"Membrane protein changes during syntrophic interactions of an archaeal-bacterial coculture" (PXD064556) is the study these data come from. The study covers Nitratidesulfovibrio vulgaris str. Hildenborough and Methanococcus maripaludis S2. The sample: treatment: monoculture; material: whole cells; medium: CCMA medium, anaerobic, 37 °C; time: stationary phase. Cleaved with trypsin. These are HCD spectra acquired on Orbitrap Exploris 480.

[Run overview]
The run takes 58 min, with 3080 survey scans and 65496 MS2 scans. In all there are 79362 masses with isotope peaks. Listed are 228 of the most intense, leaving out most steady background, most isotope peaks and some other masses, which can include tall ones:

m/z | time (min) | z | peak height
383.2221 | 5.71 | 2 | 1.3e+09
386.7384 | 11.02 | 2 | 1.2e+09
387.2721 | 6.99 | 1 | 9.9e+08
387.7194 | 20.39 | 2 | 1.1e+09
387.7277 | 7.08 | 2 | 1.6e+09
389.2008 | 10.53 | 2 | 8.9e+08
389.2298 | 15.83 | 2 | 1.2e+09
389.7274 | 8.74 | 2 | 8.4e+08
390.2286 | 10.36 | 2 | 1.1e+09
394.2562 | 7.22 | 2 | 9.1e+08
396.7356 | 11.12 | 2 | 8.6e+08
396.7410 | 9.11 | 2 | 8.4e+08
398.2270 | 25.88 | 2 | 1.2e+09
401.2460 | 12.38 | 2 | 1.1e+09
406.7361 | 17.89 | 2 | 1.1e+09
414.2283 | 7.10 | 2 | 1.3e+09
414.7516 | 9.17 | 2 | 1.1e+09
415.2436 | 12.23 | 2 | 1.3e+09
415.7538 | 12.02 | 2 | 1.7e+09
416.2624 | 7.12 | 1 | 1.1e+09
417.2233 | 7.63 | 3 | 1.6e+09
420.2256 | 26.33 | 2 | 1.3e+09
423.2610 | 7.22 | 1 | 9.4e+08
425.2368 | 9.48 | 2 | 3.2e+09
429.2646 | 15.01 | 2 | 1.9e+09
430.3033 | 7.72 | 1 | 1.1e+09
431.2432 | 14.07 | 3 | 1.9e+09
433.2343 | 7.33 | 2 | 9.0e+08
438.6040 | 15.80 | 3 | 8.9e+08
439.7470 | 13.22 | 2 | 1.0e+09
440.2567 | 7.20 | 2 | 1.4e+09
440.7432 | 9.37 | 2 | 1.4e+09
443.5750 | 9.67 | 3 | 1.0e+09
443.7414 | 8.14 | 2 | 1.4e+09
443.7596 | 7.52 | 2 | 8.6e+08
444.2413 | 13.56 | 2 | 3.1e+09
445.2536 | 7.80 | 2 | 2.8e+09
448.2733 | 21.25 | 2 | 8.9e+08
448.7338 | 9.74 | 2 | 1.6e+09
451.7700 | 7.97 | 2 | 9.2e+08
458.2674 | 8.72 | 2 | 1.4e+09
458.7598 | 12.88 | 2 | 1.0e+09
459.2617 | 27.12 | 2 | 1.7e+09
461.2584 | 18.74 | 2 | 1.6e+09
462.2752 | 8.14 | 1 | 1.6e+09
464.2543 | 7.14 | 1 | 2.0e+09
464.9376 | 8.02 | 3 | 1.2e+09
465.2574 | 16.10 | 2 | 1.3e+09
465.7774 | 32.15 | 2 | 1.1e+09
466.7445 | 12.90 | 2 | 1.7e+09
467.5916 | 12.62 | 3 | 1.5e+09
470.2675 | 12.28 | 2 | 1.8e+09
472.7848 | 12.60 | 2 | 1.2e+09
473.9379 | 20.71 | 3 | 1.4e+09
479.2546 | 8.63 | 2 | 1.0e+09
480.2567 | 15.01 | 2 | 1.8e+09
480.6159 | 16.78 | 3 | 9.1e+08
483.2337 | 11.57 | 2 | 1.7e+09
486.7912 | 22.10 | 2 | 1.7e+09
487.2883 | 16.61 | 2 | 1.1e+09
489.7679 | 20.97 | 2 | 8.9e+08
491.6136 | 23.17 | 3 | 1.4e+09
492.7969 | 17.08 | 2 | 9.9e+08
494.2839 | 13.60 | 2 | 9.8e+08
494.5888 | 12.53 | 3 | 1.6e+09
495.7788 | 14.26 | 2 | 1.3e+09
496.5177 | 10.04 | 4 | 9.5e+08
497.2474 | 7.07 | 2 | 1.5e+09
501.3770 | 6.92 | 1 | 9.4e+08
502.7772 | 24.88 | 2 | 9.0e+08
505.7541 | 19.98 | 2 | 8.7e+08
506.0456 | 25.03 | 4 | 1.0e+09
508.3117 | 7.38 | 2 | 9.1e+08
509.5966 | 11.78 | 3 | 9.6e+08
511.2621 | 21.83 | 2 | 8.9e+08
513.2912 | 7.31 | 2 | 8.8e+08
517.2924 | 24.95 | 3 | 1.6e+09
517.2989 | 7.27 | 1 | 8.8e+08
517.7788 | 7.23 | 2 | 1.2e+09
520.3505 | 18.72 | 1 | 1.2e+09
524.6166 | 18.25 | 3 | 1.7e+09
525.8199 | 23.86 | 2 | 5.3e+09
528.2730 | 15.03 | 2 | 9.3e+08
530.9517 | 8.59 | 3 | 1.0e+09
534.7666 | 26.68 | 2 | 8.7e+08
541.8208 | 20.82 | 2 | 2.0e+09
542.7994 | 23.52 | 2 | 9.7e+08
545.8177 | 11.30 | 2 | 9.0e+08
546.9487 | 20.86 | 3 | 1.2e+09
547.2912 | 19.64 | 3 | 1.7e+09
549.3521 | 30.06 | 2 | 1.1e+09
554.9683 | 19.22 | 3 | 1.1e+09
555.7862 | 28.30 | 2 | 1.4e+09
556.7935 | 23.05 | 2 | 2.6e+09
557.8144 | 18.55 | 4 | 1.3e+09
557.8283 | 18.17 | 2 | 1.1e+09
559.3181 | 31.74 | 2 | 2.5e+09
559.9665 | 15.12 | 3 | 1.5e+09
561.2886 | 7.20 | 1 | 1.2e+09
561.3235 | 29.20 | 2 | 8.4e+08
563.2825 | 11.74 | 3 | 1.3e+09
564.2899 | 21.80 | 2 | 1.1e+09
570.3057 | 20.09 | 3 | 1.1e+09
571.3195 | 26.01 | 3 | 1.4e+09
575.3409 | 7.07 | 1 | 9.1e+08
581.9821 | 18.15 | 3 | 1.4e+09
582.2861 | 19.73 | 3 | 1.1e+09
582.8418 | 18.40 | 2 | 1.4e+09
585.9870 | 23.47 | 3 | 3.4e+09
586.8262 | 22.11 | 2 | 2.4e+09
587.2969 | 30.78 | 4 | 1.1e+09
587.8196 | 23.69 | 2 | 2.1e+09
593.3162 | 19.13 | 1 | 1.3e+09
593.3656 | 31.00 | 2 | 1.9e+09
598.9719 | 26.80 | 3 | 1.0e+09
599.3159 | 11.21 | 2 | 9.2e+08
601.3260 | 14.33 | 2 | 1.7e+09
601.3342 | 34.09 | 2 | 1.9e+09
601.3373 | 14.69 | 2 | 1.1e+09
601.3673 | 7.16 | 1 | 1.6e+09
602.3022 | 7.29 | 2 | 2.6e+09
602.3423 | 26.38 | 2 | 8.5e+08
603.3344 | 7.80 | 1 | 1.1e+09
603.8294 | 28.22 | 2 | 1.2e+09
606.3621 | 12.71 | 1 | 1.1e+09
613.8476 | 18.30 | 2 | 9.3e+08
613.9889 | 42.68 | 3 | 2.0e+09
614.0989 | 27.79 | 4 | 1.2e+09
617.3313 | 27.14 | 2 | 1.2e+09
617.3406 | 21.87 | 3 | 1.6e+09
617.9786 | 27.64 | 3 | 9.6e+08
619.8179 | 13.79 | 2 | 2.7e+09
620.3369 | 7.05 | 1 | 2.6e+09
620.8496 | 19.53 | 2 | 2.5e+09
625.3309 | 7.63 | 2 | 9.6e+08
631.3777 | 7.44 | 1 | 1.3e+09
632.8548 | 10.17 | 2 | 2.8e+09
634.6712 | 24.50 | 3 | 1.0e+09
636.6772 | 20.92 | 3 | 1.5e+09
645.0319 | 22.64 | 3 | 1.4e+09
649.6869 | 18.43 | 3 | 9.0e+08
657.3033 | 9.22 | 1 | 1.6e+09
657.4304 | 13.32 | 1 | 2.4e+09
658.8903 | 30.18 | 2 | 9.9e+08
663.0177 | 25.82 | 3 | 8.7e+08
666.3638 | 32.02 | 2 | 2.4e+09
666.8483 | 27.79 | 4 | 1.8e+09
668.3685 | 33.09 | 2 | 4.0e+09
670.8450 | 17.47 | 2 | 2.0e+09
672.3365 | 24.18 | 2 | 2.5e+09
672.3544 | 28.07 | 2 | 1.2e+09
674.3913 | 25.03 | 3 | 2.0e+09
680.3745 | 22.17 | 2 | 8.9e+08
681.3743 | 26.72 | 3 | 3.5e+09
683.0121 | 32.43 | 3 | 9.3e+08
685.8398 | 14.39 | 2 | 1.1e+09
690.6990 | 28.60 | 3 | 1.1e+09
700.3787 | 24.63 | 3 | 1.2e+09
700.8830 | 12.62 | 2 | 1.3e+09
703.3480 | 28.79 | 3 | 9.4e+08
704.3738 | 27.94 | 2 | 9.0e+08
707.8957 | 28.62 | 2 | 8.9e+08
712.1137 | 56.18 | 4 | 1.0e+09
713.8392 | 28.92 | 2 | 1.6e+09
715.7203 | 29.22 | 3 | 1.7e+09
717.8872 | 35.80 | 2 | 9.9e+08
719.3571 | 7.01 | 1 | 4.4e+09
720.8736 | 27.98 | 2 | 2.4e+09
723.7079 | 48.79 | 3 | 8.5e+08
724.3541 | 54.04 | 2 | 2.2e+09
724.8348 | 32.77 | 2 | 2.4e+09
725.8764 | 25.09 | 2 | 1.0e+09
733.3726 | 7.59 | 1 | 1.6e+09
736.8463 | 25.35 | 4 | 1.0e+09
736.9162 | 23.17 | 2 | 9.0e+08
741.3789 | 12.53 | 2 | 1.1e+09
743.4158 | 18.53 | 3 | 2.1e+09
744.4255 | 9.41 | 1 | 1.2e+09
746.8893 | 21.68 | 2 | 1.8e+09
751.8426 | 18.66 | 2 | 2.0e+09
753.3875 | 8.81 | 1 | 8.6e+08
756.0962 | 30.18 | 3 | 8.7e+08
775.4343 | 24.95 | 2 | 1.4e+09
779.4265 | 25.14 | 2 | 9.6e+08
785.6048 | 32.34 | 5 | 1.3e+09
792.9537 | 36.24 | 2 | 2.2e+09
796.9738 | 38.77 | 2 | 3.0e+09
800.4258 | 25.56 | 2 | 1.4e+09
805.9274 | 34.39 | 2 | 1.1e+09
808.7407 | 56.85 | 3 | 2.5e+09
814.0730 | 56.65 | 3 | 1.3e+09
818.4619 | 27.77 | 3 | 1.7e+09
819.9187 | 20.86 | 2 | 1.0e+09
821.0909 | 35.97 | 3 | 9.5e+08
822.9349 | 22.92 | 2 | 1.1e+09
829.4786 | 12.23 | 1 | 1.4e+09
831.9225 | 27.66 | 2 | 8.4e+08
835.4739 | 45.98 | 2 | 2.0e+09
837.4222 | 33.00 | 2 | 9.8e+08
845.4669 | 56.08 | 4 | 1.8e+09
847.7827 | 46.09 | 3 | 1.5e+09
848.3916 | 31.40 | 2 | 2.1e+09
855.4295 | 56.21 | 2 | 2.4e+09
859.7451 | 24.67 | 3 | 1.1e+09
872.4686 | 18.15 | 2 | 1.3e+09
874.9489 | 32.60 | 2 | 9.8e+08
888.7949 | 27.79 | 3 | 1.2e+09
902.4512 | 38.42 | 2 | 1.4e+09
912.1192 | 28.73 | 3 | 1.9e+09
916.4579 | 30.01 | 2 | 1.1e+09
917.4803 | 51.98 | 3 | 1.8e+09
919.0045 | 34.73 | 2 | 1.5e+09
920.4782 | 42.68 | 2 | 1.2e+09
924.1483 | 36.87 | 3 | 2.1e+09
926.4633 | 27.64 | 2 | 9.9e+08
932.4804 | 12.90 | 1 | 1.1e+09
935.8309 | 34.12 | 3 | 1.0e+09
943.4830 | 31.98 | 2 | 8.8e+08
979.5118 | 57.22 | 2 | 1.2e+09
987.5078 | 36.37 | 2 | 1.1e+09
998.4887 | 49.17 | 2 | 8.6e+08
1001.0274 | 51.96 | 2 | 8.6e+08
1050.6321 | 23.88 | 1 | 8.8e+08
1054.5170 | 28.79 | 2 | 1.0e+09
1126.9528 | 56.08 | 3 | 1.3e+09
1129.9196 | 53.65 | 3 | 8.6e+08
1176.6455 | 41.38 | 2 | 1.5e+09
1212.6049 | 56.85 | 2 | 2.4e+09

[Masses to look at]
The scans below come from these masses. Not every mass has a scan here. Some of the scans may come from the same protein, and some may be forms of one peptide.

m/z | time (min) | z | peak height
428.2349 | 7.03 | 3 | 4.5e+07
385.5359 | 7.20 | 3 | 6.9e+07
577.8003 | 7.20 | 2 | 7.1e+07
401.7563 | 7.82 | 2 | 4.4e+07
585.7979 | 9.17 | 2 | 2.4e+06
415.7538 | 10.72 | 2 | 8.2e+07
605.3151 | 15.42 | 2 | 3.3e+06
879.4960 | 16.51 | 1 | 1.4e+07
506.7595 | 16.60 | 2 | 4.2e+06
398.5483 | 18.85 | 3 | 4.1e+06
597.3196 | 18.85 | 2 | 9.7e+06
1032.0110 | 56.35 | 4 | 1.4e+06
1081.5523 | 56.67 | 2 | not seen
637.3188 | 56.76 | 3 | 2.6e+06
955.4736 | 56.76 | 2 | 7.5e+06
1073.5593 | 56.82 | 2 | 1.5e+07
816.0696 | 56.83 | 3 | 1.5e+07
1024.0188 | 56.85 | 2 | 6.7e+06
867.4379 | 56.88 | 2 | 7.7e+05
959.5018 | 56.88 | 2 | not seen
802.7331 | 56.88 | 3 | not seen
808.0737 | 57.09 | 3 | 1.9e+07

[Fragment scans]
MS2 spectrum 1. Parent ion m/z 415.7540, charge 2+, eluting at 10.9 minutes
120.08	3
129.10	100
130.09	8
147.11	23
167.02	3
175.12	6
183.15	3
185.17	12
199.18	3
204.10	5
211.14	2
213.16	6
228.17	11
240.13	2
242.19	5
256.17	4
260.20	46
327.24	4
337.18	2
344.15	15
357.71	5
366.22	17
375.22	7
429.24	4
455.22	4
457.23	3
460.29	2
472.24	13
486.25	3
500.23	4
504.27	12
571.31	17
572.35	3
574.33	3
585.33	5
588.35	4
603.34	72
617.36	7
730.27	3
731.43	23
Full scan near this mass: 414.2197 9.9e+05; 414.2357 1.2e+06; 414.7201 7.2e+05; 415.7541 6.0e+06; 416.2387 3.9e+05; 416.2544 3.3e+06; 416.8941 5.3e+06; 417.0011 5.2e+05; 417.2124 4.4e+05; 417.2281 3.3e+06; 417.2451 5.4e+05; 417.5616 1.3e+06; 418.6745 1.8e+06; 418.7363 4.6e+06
Interpretation: VKVEDIK - 0.99
Marked peaks: y1 147.11; y2 260.20; y3 375.22; y4 504.27; y5 603.34; y6 731.43; y6^2+ 366.22; b2 228.17; b3 327.24; b5 571.31; y1-18 129.10; y1-17 130.09; y2-18 242.19; y4-18 486.25; y5-18 585.33; y6-17^2+ 357.71; b2-17 211.14; int(VED) 344.15; int(VEDI) 457.23; int(KVED) 472.24

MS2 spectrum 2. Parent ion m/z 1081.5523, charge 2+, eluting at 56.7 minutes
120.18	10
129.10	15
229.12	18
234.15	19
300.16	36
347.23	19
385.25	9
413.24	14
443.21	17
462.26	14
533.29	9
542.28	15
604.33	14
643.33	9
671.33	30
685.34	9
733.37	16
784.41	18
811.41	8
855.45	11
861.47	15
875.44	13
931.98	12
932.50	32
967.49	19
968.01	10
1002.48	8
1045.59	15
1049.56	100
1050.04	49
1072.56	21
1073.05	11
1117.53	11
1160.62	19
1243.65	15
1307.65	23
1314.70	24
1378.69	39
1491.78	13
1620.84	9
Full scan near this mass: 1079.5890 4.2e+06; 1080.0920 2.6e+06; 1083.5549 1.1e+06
Interpretation: VEALEEIAM(ox)DIAKEAADLSK - 0.99
Marked peaks: y2 234.15; y3 347.23; y4 462.26; y5 533.29; y6 604.33; y7 733.37; y8 861.47; y9 932.50; y10 1045.59; y11 1160.62; y12 1307.65; y13 1378.69; y14 1491.78; y15 1620.84; y16^2+ 875.44; y17^2+ 931.98; y18^2+ 967.49; b2 229.12; b3 300.16; b4 413.24; b5 542.28; b6 671.33; b7 784.41; b8 855.45; b9 1002.48; b10 1117.53; y1-18 129.10; y12-64 1243.65; y13-64 1314.70; a4 385.25; a6 643.33; parent-64^2+ 1049.56; parent-17^2+ 1073.05; int(EALE) 443.21

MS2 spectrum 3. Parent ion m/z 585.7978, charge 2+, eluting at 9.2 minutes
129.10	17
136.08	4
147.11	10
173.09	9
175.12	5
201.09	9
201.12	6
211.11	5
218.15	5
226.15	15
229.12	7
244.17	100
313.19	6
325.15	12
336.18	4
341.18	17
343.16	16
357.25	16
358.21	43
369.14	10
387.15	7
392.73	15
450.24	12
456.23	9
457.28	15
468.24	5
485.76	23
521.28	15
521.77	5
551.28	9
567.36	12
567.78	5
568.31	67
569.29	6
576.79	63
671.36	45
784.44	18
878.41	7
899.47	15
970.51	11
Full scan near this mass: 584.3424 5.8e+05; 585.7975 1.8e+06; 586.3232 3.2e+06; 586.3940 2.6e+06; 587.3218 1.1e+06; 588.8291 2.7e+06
Interpretation: EAADLSKH(ox)AGR - 0.70
Marked peaks: y1 175.12; y4 456.23; y6 671.36; y6^2+ 336.18; y7 784.44; y7^2+ 392.73; y8 899.47; y8^2+ 450.24; y9 970.51; y9^2+ 485.76; y10^2+ 521.28; b2 201.09; b4 387.15; b4-18 369.14; a2 173.09; parent-18^2+ 576.79

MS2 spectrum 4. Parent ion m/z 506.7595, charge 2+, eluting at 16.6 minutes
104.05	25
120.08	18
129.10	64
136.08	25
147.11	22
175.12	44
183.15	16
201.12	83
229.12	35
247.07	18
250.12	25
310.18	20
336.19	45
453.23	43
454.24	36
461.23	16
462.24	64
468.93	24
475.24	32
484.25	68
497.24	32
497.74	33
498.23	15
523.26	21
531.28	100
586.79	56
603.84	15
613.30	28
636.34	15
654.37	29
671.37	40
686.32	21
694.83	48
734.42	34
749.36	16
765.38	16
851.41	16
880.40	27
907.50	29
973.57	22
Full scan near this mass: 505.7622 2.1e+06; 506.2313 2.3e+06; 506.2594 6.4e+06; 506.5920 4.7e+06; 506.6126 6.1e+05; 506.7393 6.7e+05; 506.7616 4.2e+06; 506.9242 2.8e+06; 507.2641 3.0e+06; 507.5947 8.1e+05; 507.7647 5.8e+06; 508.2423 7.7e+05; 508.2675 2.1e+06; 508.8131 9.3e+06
Interpretation: not identified

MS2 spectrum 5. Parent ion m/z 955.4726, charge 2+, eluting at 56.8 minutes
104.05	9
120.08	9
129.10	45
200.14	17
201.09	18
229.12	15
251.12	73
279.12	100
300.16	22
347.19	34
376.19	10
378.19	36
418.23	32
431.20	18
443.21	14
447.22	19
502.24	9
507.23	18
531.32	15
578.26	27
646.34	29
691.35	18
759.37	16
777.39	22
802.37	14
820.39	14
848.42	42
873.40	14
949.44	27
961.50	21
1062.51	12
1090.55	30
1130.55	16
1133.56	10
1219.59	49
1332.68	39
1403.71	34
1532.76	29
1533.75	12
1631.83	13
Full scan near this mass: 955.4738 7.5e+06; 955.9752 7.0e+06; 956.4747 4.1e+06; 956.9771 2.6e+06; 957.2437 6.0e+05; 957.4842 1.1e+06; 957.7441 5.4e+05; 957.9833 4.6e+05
Interpretation: MFVEALEEIAMDIAKEA - 0.99
Marked peaks: y3 347.19; y4 418.23; y5 531.32; y6 646.34; y7 777.39; y8 848.42; y9 961.50; y10 1090.55; y11 1219.59; y12 1332.68; y13 1403.71; y14 1532.76; y15 1631.83; b2 279.12; b3 378.19; b4 507.23; b5 578.26; b6 691.35; b7 820.39; b8 949.44; b9 1062.51; b10 1133.56; y2-18 201.09; y7-18 759.37; a2 251.12; int(AK) 200.14; int(VE) 229.12; int(VEA) 300.16; int(FVE) 376.19; int(IAMD) 431.20; int(EALE) 443.21; int(FVEA) 447.22; immonium M 104.05; immonium F 120.08

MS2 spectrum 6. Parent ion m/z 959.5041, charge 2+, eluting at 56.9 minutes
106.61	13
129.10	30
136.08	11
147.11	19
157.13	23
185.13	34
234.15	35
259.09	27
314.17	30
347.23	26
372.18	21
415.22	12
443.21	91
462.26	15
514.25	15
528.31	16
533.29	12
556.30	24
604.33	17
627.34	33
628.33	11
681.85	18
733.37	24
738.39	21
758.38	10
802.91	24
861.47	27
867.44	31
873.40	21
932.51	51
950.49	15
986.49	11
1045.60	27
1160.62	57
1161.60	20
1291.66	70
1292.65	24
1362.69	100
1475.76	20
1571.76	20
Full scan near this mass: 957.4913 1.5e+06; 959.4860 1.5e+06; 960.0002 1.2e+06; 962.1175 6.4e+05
Against scan 2, this peptide measures about 244.10 Da lighter. The peaks in common include scan 2's y4, y5, y6, y7, y8, y9, y10 and y11. Moved by the same mass: that scan's b9 to 758.38 (b7 here).
Interpretation: ALEEIAMDIAKEAADLSK - 0.99
Marked peaks: y1 147.11; y2 234.15; y3 347.23; y4 462.26; y5 533.29; y6 604.33; y7 733.37; y8 861.47; y9 932.51; y10 1045.60; y11 1160.62; y12 1291.66; y13 1362.69; y13^2+ 681.85; y14^2+ 738.39; y15^2+ 802.91; y16^2+ 867.44; b2 185.13; b3 314.17; b4 443.21; b5 556.30; b6 627.34; b7 758.38; b8 873.40; b9 986.49; b15 1571.76; y1-18 129.10; a2 157.13; a4 415.22; a5 528.31; parent-18^2+ 950.49; int(EE) 259.09; int(LEE) 372.18

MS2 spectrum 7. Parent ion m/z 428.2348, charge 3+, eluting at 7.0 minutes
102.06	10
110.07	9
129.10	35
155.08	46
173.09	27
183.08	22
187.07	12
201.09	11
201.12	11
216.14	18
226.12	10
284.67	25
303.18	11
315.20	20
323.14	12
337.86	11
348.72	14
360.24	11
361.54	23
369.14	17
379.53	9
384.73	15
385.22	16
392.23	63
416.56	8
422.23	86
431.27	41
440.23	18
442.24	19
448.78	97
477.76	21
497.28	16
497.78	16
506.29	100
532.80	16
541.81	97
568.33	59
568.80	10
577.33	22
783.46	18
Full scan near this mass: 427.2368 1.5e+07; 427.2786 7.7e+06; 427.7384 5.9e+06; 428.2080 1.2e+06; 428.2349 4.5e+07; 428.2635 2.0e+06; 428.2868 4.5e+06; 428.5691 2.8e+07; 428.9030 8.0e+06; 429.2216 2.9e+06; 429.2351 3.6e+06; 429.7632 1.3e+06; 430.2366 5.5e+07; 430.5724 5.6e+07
Interpretation: EAADLSKHAGRK - 0.99
Marked peaks: y3 360.24; y4 431.27; y5 568.33; y5^2+ 284.67; y6^2+ 348.72; y7 783.46; y7^2+ 392.23; y8^2+ 448.78; y9^2+ 506.29; y9^3+ 337.86; y10^2+ 541.81; y10^3+ 361.54; y11^2+ 577.33; y11^3+ 385.22; b2 201.09; b11^2+ 568.80; y1-18 129.10; y9-18^2+ 497.28; y9-17^2+ 497.78; y10-18^2+ 532.80; b2-18 183.08; b4-18 369.14; a1 102.06; a2 173.09; parent-18^3+ 422.23; int(AD) 187.07; int(LS) 201.12; int(SK) 216.14; immonium H 110.07

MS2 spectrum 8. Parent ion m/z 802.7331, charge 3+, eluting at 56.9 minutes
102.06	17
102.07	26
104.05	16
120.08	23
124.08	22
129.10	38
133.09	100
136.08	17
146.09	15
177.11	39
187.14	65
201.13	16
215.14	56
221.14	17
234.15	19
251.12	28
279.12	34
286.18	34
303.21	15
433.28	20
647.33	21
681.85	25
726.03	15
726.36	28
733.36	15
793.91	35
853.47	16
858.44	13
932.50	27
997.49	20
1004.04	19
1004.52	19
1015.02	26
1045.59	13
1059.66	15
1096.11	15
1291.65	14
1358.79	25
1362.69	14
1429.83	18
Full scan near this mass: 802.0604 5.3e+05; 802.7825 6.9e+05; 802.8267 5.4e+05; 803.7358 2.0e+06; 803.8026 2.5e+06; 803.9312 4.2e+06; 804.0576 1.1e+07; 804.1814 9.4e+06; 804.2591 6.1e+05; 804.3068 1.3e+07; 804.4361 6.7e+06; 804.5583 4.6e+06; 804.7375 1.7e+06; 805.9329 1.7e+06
Interpretation: MFVEALEE(-h2o)IAMDIAKEAADLSK - 0.30; alternatively MFVEALE(-h2o)EIAMDIAKEAADLSK - 0.05
The fragments leave the site open.
Marked peaks (best match): y2 234.15; y9 932.50; y10 1045.59; y12 1291.65; y13 1362.69; y13^2+ 681.85; y15^2+ 793.91; y16^2+ 858.44; y19^2+ 1015.02; b2 279.12; y1-18 129.10; a2 251.12; immonium E 102.06; immonium M 104.05; immonium F 120.08

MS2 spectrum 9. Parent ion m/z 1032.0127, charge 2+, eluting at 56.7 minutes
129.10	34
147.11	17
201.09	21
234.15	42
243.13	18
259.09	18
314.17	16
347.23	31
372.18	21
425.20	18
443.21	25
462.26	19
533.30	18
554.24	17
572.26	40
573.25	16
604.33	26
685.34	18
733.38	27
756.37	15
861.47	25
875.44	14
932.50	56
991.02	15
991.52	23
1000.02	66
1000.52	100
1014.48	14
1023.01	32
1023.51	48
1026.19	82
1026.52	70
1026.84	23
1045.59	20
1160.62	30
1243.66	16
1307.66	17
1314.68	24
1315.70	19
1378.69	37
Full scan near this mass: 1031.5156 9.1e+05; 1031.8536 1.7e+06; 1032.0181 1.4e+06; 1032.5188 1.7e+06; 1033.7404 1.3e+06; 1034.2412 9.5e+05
Relative to scan 2, the neutral mass is about 99.08 Da lighter. Recurring here: scan 2's y7, y8, y9, y10, y11, y12, y13 and y16^2+. Moved by the same mass: scan 2's b6 to 572.26 (b5 here), b7 to 685.34 (b6 here), b8 to 756.37 (b7 here).
Interpretation: EALEEIAM(ox)DIAKEAADLSK - 0.99
Marked peaks: y1 147.11; y2 234.15; y3 347.23; y4 462.26; y5 533.30; y6 604.33; y7 733.38; y8 861.47; y9 932.50; y10 1045.59; y11 1160.62; y12 1307.66; y13 1378.69; y16^2+ 875.44; b2 201.09; b3 314.17; b4 443.21; b5 572.26; b6 685.34; b7 756.37; y1-18 129.10; y12-64 1243.66; y13-64 1314.68; b4-18 425.20; b5-18 554.24; parent-64^2+ 1000.02; parent-18^2+ 1023.01; parent-17^2+ 1023.51; int(LE) 243.13; int(EE) 259.09; int(LEE) 372.18; parent-64^2+ iso1 1000.52

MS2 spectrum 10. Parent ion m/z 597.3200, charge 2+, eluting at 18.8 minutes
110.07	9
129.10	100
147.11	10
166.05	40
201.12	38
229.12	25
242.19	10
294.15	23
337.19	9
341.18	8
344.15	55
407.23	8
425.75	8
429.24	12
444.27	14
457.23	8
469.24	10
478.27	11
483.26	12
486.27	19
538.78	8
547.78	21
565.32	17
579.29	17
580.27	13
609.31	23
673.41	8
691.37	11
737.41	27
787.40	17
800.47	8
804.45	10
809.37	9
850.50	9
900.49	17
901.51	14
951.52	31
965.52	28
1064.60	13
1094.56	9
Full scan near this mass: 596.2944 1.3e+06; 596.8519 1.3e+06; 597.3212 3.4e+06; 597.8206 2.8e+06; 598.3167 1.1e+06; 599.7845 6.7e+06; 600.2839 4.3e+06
Interpretation: VEDIKMALKM(ox) - 0.99
Marked peaks: y1 166.05; y2 294.15; y3 407.23; y4 478.27; y5 609.31; y6 737.41; y7 850.50; y7^2+ 425.75; y8 965.52; y8^2+ 483.26; y9 1094.56; y9^2+ 547.78; b2 229.12; b3 344.15; b4 457.23; b7 787.40; b8 900.49; y6-64 673.41; y9-18^2+ 538.78; a2 201.12; a4 429.24; parent-64^2+ 565.32; int(IKMA) 444.27
Probable second peptide in the scan: KLFLTNETVK/2 at m/z 596.85, with y1 147.11; b2 242.19; y6 691.37; y7 804.45; y8 951.52; y9 1064.60

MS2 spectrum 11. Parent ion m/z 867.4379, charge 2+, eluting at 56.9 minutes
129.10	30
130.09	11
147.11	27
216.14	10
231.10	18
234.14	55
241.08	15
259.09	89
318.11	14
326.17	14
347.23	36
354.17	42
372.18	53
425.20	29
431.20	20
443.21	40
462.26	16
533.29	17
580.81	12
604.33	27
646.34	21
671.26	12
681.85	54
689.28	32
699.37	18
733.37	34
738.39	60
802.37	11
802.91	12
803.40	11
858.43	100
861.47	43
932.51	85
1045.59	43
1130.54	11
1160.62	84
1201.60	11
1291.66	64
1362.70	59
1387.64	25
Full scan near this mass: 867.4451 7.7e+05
Relative to scan 6, the neutral mass is about 184.13 Da lighter. Recurring here: scan 6's y9, y10, y11, y12, y13, y13^2+, y14^2+ and y15^2+. Moved by the same mass: scan 6's b5 to 372.18 (b3 here), b6 to 443.21 (b4 here), b8 to 689.28 (b6 here), b9 to 802.37 (b7 here), b15 to 1387.64 (b13 here).
Interpretation: EEIAMDIAKEAADLSK - 0.99
Marked peaks: y1 147.11; y2 234.14; y3 347.23; y4 462.26; y5 533.29; y6 604.33; y7 733.37; y8 861.47; y9 932.51; y10 1045.59; y11 1160.62; y11^2+ 580.81; y12 1291.66; y12^2+ 646.34; y13 1362.70; y13^2+ 681.85; y14^2+ 738.39; y15^2+ 802.91; b2 259.09; b3 372.18; b4 443.21; b6 689.28; b7 802.37; b10 1130.54; b13 1387.64; y1-18 129.10; y1-17 130.09; y2-18 216.14; b2-18 241.08; b3-18 354.17; b4-18 425.20; a2 231.10; parent-18^2+ 858.43; int(AMD) 318.11; int(IAMD) 431.20

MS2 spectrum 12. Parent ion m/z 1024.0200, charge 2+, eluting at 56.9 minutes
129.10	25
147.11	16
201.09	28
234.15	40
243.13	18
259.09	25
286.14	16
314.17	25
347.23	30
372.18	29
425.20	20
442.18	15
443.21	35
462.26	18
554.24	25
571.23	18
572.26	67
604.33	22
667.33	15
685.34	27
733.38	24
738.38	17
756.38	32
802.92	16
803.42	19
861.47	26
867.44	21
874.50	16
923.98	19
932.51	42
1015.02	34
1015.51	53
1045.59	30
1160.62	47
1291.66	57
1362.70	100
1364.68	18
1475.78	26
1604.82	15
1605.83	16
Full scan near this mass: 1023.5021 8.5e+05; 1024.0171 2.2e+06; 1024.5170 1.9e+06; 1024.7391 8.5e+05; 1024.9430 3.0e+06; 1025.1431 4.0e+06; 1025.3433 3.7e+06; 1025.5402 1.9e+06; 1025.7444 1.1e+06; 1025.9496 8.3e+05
Relative to scan 9, the neutral mass is about 15.99 Da lighter. The peaks in common include that scan's y3, y4, y6, y7, y8, y9, y10 and y11. Moved by the same mass, divided by the ion's charge: scan 9's y12 to 1291.66, y13 to 1362.70, y16^2+ to 867.44.
Interpretation: EALEEIAMDIAKEAADLSK - 0.99
Marked peaks: y1 147.11; y2 234.15; y3 347.23; y4 462.26; y6 604.33; y7 733.38; y8 861.47; y9 932.51; y10 1045.59; y11 1160.62; y12 1291.66; y13 1362.70; y14 1475.78; y15 1604.82; y15^2+ 802.92; y16^2+ 867.44; y17^2+ 923.98; b2 201.09; b3 314.17; b4 443.21; b5 572.26; b6 685.34; b7 756.38; y1-18 129.10; b4-18 425.20; b5-18 554.24; b6-18 667.33; parent-18^2+ 1015.02; parent-17^2+ 1015.51; int(LE) 243.13; int(EE) 259.09; int(LEE) 372.18; y15^2+ iso1 803.42; y15 iso1 1605.83

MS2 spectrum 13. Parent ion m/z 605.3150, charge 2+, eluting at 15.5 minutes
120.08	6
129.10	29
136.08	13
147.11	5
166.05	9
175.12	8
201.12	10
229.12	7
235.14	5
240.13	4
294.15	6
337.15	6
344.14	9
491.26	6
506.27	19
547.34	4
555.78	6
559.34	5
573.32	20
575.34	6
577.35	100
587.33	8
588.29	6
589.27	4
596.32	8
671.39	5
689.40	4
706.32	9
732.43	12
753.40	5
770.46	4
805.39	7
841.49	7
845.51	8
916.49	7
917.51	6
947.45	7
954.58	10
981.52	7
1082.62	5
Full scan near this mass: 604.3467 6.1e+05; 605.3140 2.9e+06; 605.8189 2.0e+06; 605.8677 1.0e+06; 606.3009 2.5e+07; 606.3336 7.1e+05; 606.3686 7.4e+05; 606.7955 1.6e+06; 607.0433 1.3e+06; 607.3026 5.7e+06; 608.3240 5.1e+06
Against scan 10, the neutral mass is about 15.99 Da heavier. The peaks in common include that scan's b2, b3, y1 and y2. Shifted by that mass, divided by the ion's charge: scan 10's b8 to 916.49, y6 to 753.40, y8 to 981.52, y8^2+ to 491.26, y9^2+ to 555.78.
Interpretation: VEDIKM(ox)ALKM(ox) - 0.99
Marked peaks: y1 166.05; y2 294.15; y6 753.40; y8 981.52; y8^2+ 491.26; y9^2+ 555.78; b2 229.12; b3 344.14; b8 916.49; y6-64 689.40; y8-64 917.51; a2 201.12; parent-64^2+ 573.32; parent-18^2+ 596.32

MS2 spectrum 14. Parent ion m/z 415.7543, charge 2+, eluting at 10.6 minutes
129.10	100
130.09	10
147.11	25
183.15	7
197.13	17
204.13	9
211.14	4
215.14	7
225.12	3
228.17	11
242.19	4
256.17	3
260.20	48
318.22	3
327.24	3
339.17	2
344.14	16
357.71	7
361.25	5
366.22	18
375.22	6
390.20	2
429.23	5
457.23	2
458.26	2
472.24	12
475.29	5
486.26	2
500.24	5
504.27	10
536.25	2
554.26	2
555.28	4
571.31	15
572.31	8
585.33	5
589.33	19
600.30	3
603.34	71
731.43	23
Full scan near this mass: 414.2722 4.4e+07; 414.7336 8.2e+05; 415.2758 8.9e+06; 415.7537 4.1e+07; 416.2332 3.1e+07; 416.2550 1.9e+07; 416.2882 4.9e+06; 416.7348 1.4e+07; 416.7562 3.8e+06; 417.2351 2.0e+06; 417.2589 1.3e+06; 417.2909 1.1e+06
The same precursor as scan 1 and at about the same time. Recurring here: scan 1's b5, y1, y2, y3, y4, y5, y6 and y6^2+.
Interpretation: VKVEDIK - 0.99
Marked peaks: y1 147.11; y2 260.20; y3 375.22; y4 504.27; y5 603.34; y6 731.43; y6^2+ 366.22; b2 228.17; b3 327.24; b5 571.31; y1-18 129.10; y1-17 130.09; y2-18 242.19; y4-18 486.26; y5-18 585.33; y6-17^2+ 357.71; b2-17 211.14; int(VED) 344.14; int(VEDI) 457.23; int(KVED) 472.24

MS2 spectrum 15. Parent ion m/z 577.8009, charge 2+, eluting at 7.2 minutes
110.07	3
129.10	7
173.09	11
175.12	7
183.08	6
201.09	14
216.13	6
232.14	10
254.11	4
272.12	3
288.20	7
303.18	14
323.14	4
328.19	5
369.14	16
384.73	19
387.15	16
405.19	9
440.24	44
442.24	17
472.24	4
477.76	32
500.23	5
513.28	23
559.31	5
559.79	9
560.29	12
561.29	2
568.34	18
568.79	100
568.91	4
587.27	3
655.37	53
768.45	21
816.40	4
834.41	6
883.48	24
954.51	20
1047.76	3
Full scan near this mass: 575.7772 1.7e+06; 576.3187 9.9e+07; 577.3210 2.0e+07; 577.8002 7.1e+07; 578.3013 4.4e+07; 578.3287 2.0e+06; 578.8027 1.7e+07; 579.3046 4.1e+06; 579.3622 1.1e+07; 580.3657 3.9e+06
Compared with scan 7, the neutral mass is about 128.10 Da lighter. The peaks in common include scan 7's b2. Shifted by that mass, divided by the ion's charge: that scan's y3 to 232.14 (y2 here), y4 to 303.18 (y3 here), y5 to 440.24 (y4 here), y7 to 655.37 (y6 here), y7^2+ to 328.19 (y6^2+ here).
Interpretation: EAADLSKHAGR - 0.99
Marked peaks: y1 175.12; y2 232.14; y3 303.18; y4 440.24; y5 568.34; y6 655.37; y6^2+ 328.19; y7 768.45; y7^2+ 384.73; y8 883.48; y8^2+ 442.24; y9 954.51; y9^2+ 477.76; y10^2+ 513.28; b2 201.09; b3 272.12; b4 387.15; b5 500.23; b6 587.27; b2-18 183.08; b3-18 254.11; b4-18 369.14; b8-18 834.41; a2 173.09; a5 472.24; parent-18^2+ 568.79; int(SK) 216.13; immonium H 110.07

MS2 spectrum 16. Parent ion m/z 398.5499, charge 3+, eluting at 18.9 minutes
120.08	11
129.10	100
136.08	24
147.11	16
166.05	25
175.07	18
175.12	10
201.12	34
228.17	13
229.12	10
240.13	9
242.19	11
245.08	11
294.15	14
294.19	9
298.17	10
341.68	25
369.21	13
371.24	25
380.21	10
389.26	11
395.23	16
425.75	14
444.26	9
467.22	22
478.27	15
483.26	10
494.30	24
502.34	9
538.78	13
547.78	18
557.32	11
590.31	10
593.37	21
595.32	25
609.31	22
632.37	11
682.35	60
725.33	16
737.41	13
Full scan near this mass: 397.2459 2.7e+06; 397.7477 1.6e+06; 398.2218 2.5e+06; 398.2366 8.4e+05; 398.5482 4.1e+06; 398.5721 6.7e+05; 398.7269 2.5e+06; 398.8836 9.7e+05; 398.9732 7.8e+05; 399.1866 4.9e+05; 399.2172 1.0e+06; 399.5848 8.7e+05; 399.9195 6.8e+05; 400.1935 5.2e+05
The same neutral mass as scan 10, in a different charge state and at about the same time. The peaks in common include scan 10's y1, y2, y4, y5, y6, y7^2+, y8^2+ and y9^2+.
Interpretation: VEDIKMALKM(ox) - 0.99
Marked peaks: y1 166.05; y2 294.15; y4 478.27; y5 609.31; y6 737.41; y6^2+ 369.21; y7^2+ 425.75; y8^2+ 483.26; y9^2+ 547.78; b2 229.12; y9-18^2+ 538.78; a2 201.12; int(IKMA) 444.26

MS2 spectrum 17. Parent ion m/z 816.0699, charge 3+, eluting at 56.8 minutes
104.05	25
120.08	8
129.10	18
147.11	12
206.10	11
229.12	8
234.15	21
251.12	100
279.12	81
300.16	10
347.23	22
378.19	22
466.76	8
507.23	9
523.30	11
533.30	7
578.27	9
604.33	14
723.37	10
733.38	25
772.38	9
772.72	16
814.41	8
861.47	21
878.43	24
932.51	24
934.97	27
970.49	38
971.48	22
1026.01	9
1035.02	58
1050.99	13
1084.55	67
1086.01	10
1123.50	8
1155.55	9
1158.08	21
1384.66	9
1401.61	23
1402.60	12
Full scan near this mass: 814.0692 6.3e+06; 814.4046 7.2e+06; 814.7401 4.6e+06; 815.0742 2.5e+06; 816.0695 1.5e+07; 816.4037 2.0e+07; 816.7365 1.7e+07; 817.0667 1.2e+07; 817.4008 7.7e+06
Compared with scan 12, this peptide measures about 399.16 Da heavier. The two peak together, so the shorter may have broken off the longer in the ion source. Recurring here: that scan's y1, y2, y3, y6, y7, y8 and y9. Shifted by that mass: that scan's b7 to 1155.55 (b10 here).
Interpretation: MFVEALEEIAMDIAKEAADLSK + a sodium ion in place of a proton (+21.982 Da) (site open) - 0.90
Marked peaks: y1 147.11; y2 234.15; y3 347.23; y5 533.30; y6 604.33; y7 733.38; y8 861.47; y9 932.51; y9^2+ 466.76; y10^2+ 523.30; y16^2+ 878.43; y17^2+ 934.97; y18^2+ 970.49; y19^2+ 1035.02; y20^2+ 1084.55; y20^3+ 723.37; y21^2+ 1158.08; y21^3+ 772.38; b2 279.12; b3 378.19; b4 507.23; b5 578.27; b10 1155.55; b12 1401.61; y1-18 129.10; y19-18^2+ 1026.01; a2 251.12; int(VE) 229.12; int(VEA) 300.16; immonium M 104.05; immonium F 120.08; y21^3+ iso1 772.72

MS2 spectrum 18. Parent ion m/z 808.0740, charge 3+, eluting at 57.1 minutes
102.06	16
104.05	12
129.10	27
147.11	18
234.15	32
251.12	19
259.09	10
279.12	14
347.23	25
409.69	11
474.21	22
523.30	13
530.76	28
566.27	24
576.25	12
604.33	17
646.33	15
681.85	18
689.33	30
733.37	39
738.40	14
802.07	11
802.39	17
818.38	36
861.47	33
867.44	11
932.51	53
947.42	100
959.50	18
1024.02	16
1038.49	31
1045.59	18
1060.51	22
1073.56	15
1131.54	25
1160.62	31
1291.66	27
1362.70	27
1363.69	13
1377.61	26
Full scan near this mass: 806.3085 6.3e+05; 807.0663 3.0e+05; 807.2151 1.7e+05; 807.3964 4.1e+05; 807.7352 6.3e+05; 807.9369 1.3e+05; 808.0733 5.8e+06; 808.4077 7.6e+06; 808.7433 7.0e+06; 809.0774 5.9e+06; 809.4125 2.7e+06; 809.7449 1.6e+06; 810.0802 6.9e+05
Interpretation: unknown

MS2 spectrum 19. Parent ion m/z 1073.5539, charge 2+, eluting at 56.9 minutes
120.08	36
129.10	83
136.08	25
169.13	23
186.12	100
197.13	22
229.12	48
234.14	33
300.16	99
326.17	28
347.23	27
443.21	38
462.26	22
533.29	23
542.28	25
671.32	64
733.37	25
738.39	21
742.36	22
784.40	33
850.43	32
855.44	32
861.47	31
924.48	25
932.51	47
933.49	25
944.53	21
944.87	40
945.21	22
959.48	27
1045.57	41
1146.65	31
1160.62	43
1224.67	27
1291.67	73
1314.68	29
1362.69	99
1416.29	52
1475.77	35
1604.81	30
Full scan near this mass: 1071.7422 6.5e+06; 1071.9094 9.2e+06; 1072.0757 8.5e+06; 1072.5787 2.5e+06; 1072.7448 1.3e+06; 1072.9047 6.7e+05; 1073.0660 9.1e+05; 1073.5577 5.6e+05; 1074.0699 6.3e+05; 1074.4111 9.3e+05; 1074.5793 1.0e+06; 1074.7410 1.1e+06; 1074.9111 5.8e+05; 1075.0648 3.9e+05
Against scan 2, this peptide measures about 16.00 Da lighter. Shared peaks include that scan's y3, y4, y5, y7, y8, y9, y10 and y11. Moved by the same mass, divided by the ion's charge: scan 2's y12 to 1291.67, y13 to 1362.69, y14 to 1475.77, y15 to 1604.81, y18^2+ to 959.48.
Interpretation: VEALEEIAMDIAKEAADLSK - 0.99
Marked peaks: y2 234.14; y3 347.23; y4 462.26; y5 533.29; y7 733.37; y8 861.47; y9 932.51; y10 1045.57; y11 1160.62; y12 1291.67; y13 1362.69; y14 1475.77; y14^2+ 738.39; y15 1604.81; y18^2+ 959.48; b2 229.12; b3 300.16; b5 542.28; b6 671.32; b7 784.40; b8 855.44; y1-18 129.10; int(EALE) 443.21

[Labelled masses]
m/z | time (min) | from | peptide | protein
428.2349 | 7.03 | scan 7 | EAADLSKHAGRK | HMmA
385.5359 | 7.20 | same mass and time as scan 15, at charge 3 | EAADLSKHAGR | HMmA
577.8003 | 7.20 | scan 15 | EAADLSKHAGR | HMmA
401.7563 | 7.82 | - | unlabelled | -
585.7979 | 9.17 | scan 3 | EAADLSKH(ox)AGR (uncertain) | HMmA, if the peptide is right
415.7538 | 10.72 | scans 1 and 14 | VKVEDIK | HMmA
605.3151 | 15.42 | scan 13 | VEDIKM(ox)ALKM(ox) | HMmA
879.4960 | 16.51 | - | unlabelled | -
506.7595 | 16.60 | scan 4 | unlabelled | -
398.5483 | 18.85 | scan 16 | VEDIKMALKM(ox) | HMmA
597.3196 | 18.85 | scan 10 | VEDIKMALKM(ox) | HMmA
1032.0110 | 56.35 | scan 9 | EALEEIAM(ox)DIAKEAADLSK | HMmA
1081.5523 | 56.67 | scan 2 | VEALEEIAM(ox)DIAKEAADLSK | HMmA
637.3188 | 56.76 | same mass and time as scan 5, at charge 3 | MFVEALEEIAMDIAKEA | HMmA
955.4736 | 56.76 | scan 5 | MFVEALEEIAMDIAKEA | HMmA
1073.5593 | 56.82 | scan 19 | VEALEEIAMDIAKEAADLSK | HMmA
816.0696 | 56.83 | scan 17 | MFVEALEEIAMDIAKEAADLSK, carrying a sodium ion in place of a proton (+21.982 Da) at an undetermined site | HMmA
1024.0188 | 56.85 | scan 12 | EALEEIAMDIAKEAADLSK | HMmA
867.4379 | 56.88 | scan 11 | EEIAMDIAKEAADLSK | HMmA
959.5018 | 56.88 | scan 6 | ALEEIAMDIAKEAADLSK | HMmA
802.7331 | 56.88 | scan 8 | MFVEALEE(-h2o)IAMDIAKEAADLSK (only a guess) | HMmA, if the peptide is right
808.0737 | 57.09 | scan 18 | unlabelled | -

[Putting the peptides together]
- Scans 1, 2, 5, 6, 7, 9, 10, 11, 12, 13, 14, 15, 16, 17 and 19: 10 peptides of Archaeal histone A (HMmA, Q6M085). These scans cover residues 28-54 and 56-67 of its 67 residues. Scans 3 and 8 may belong here too.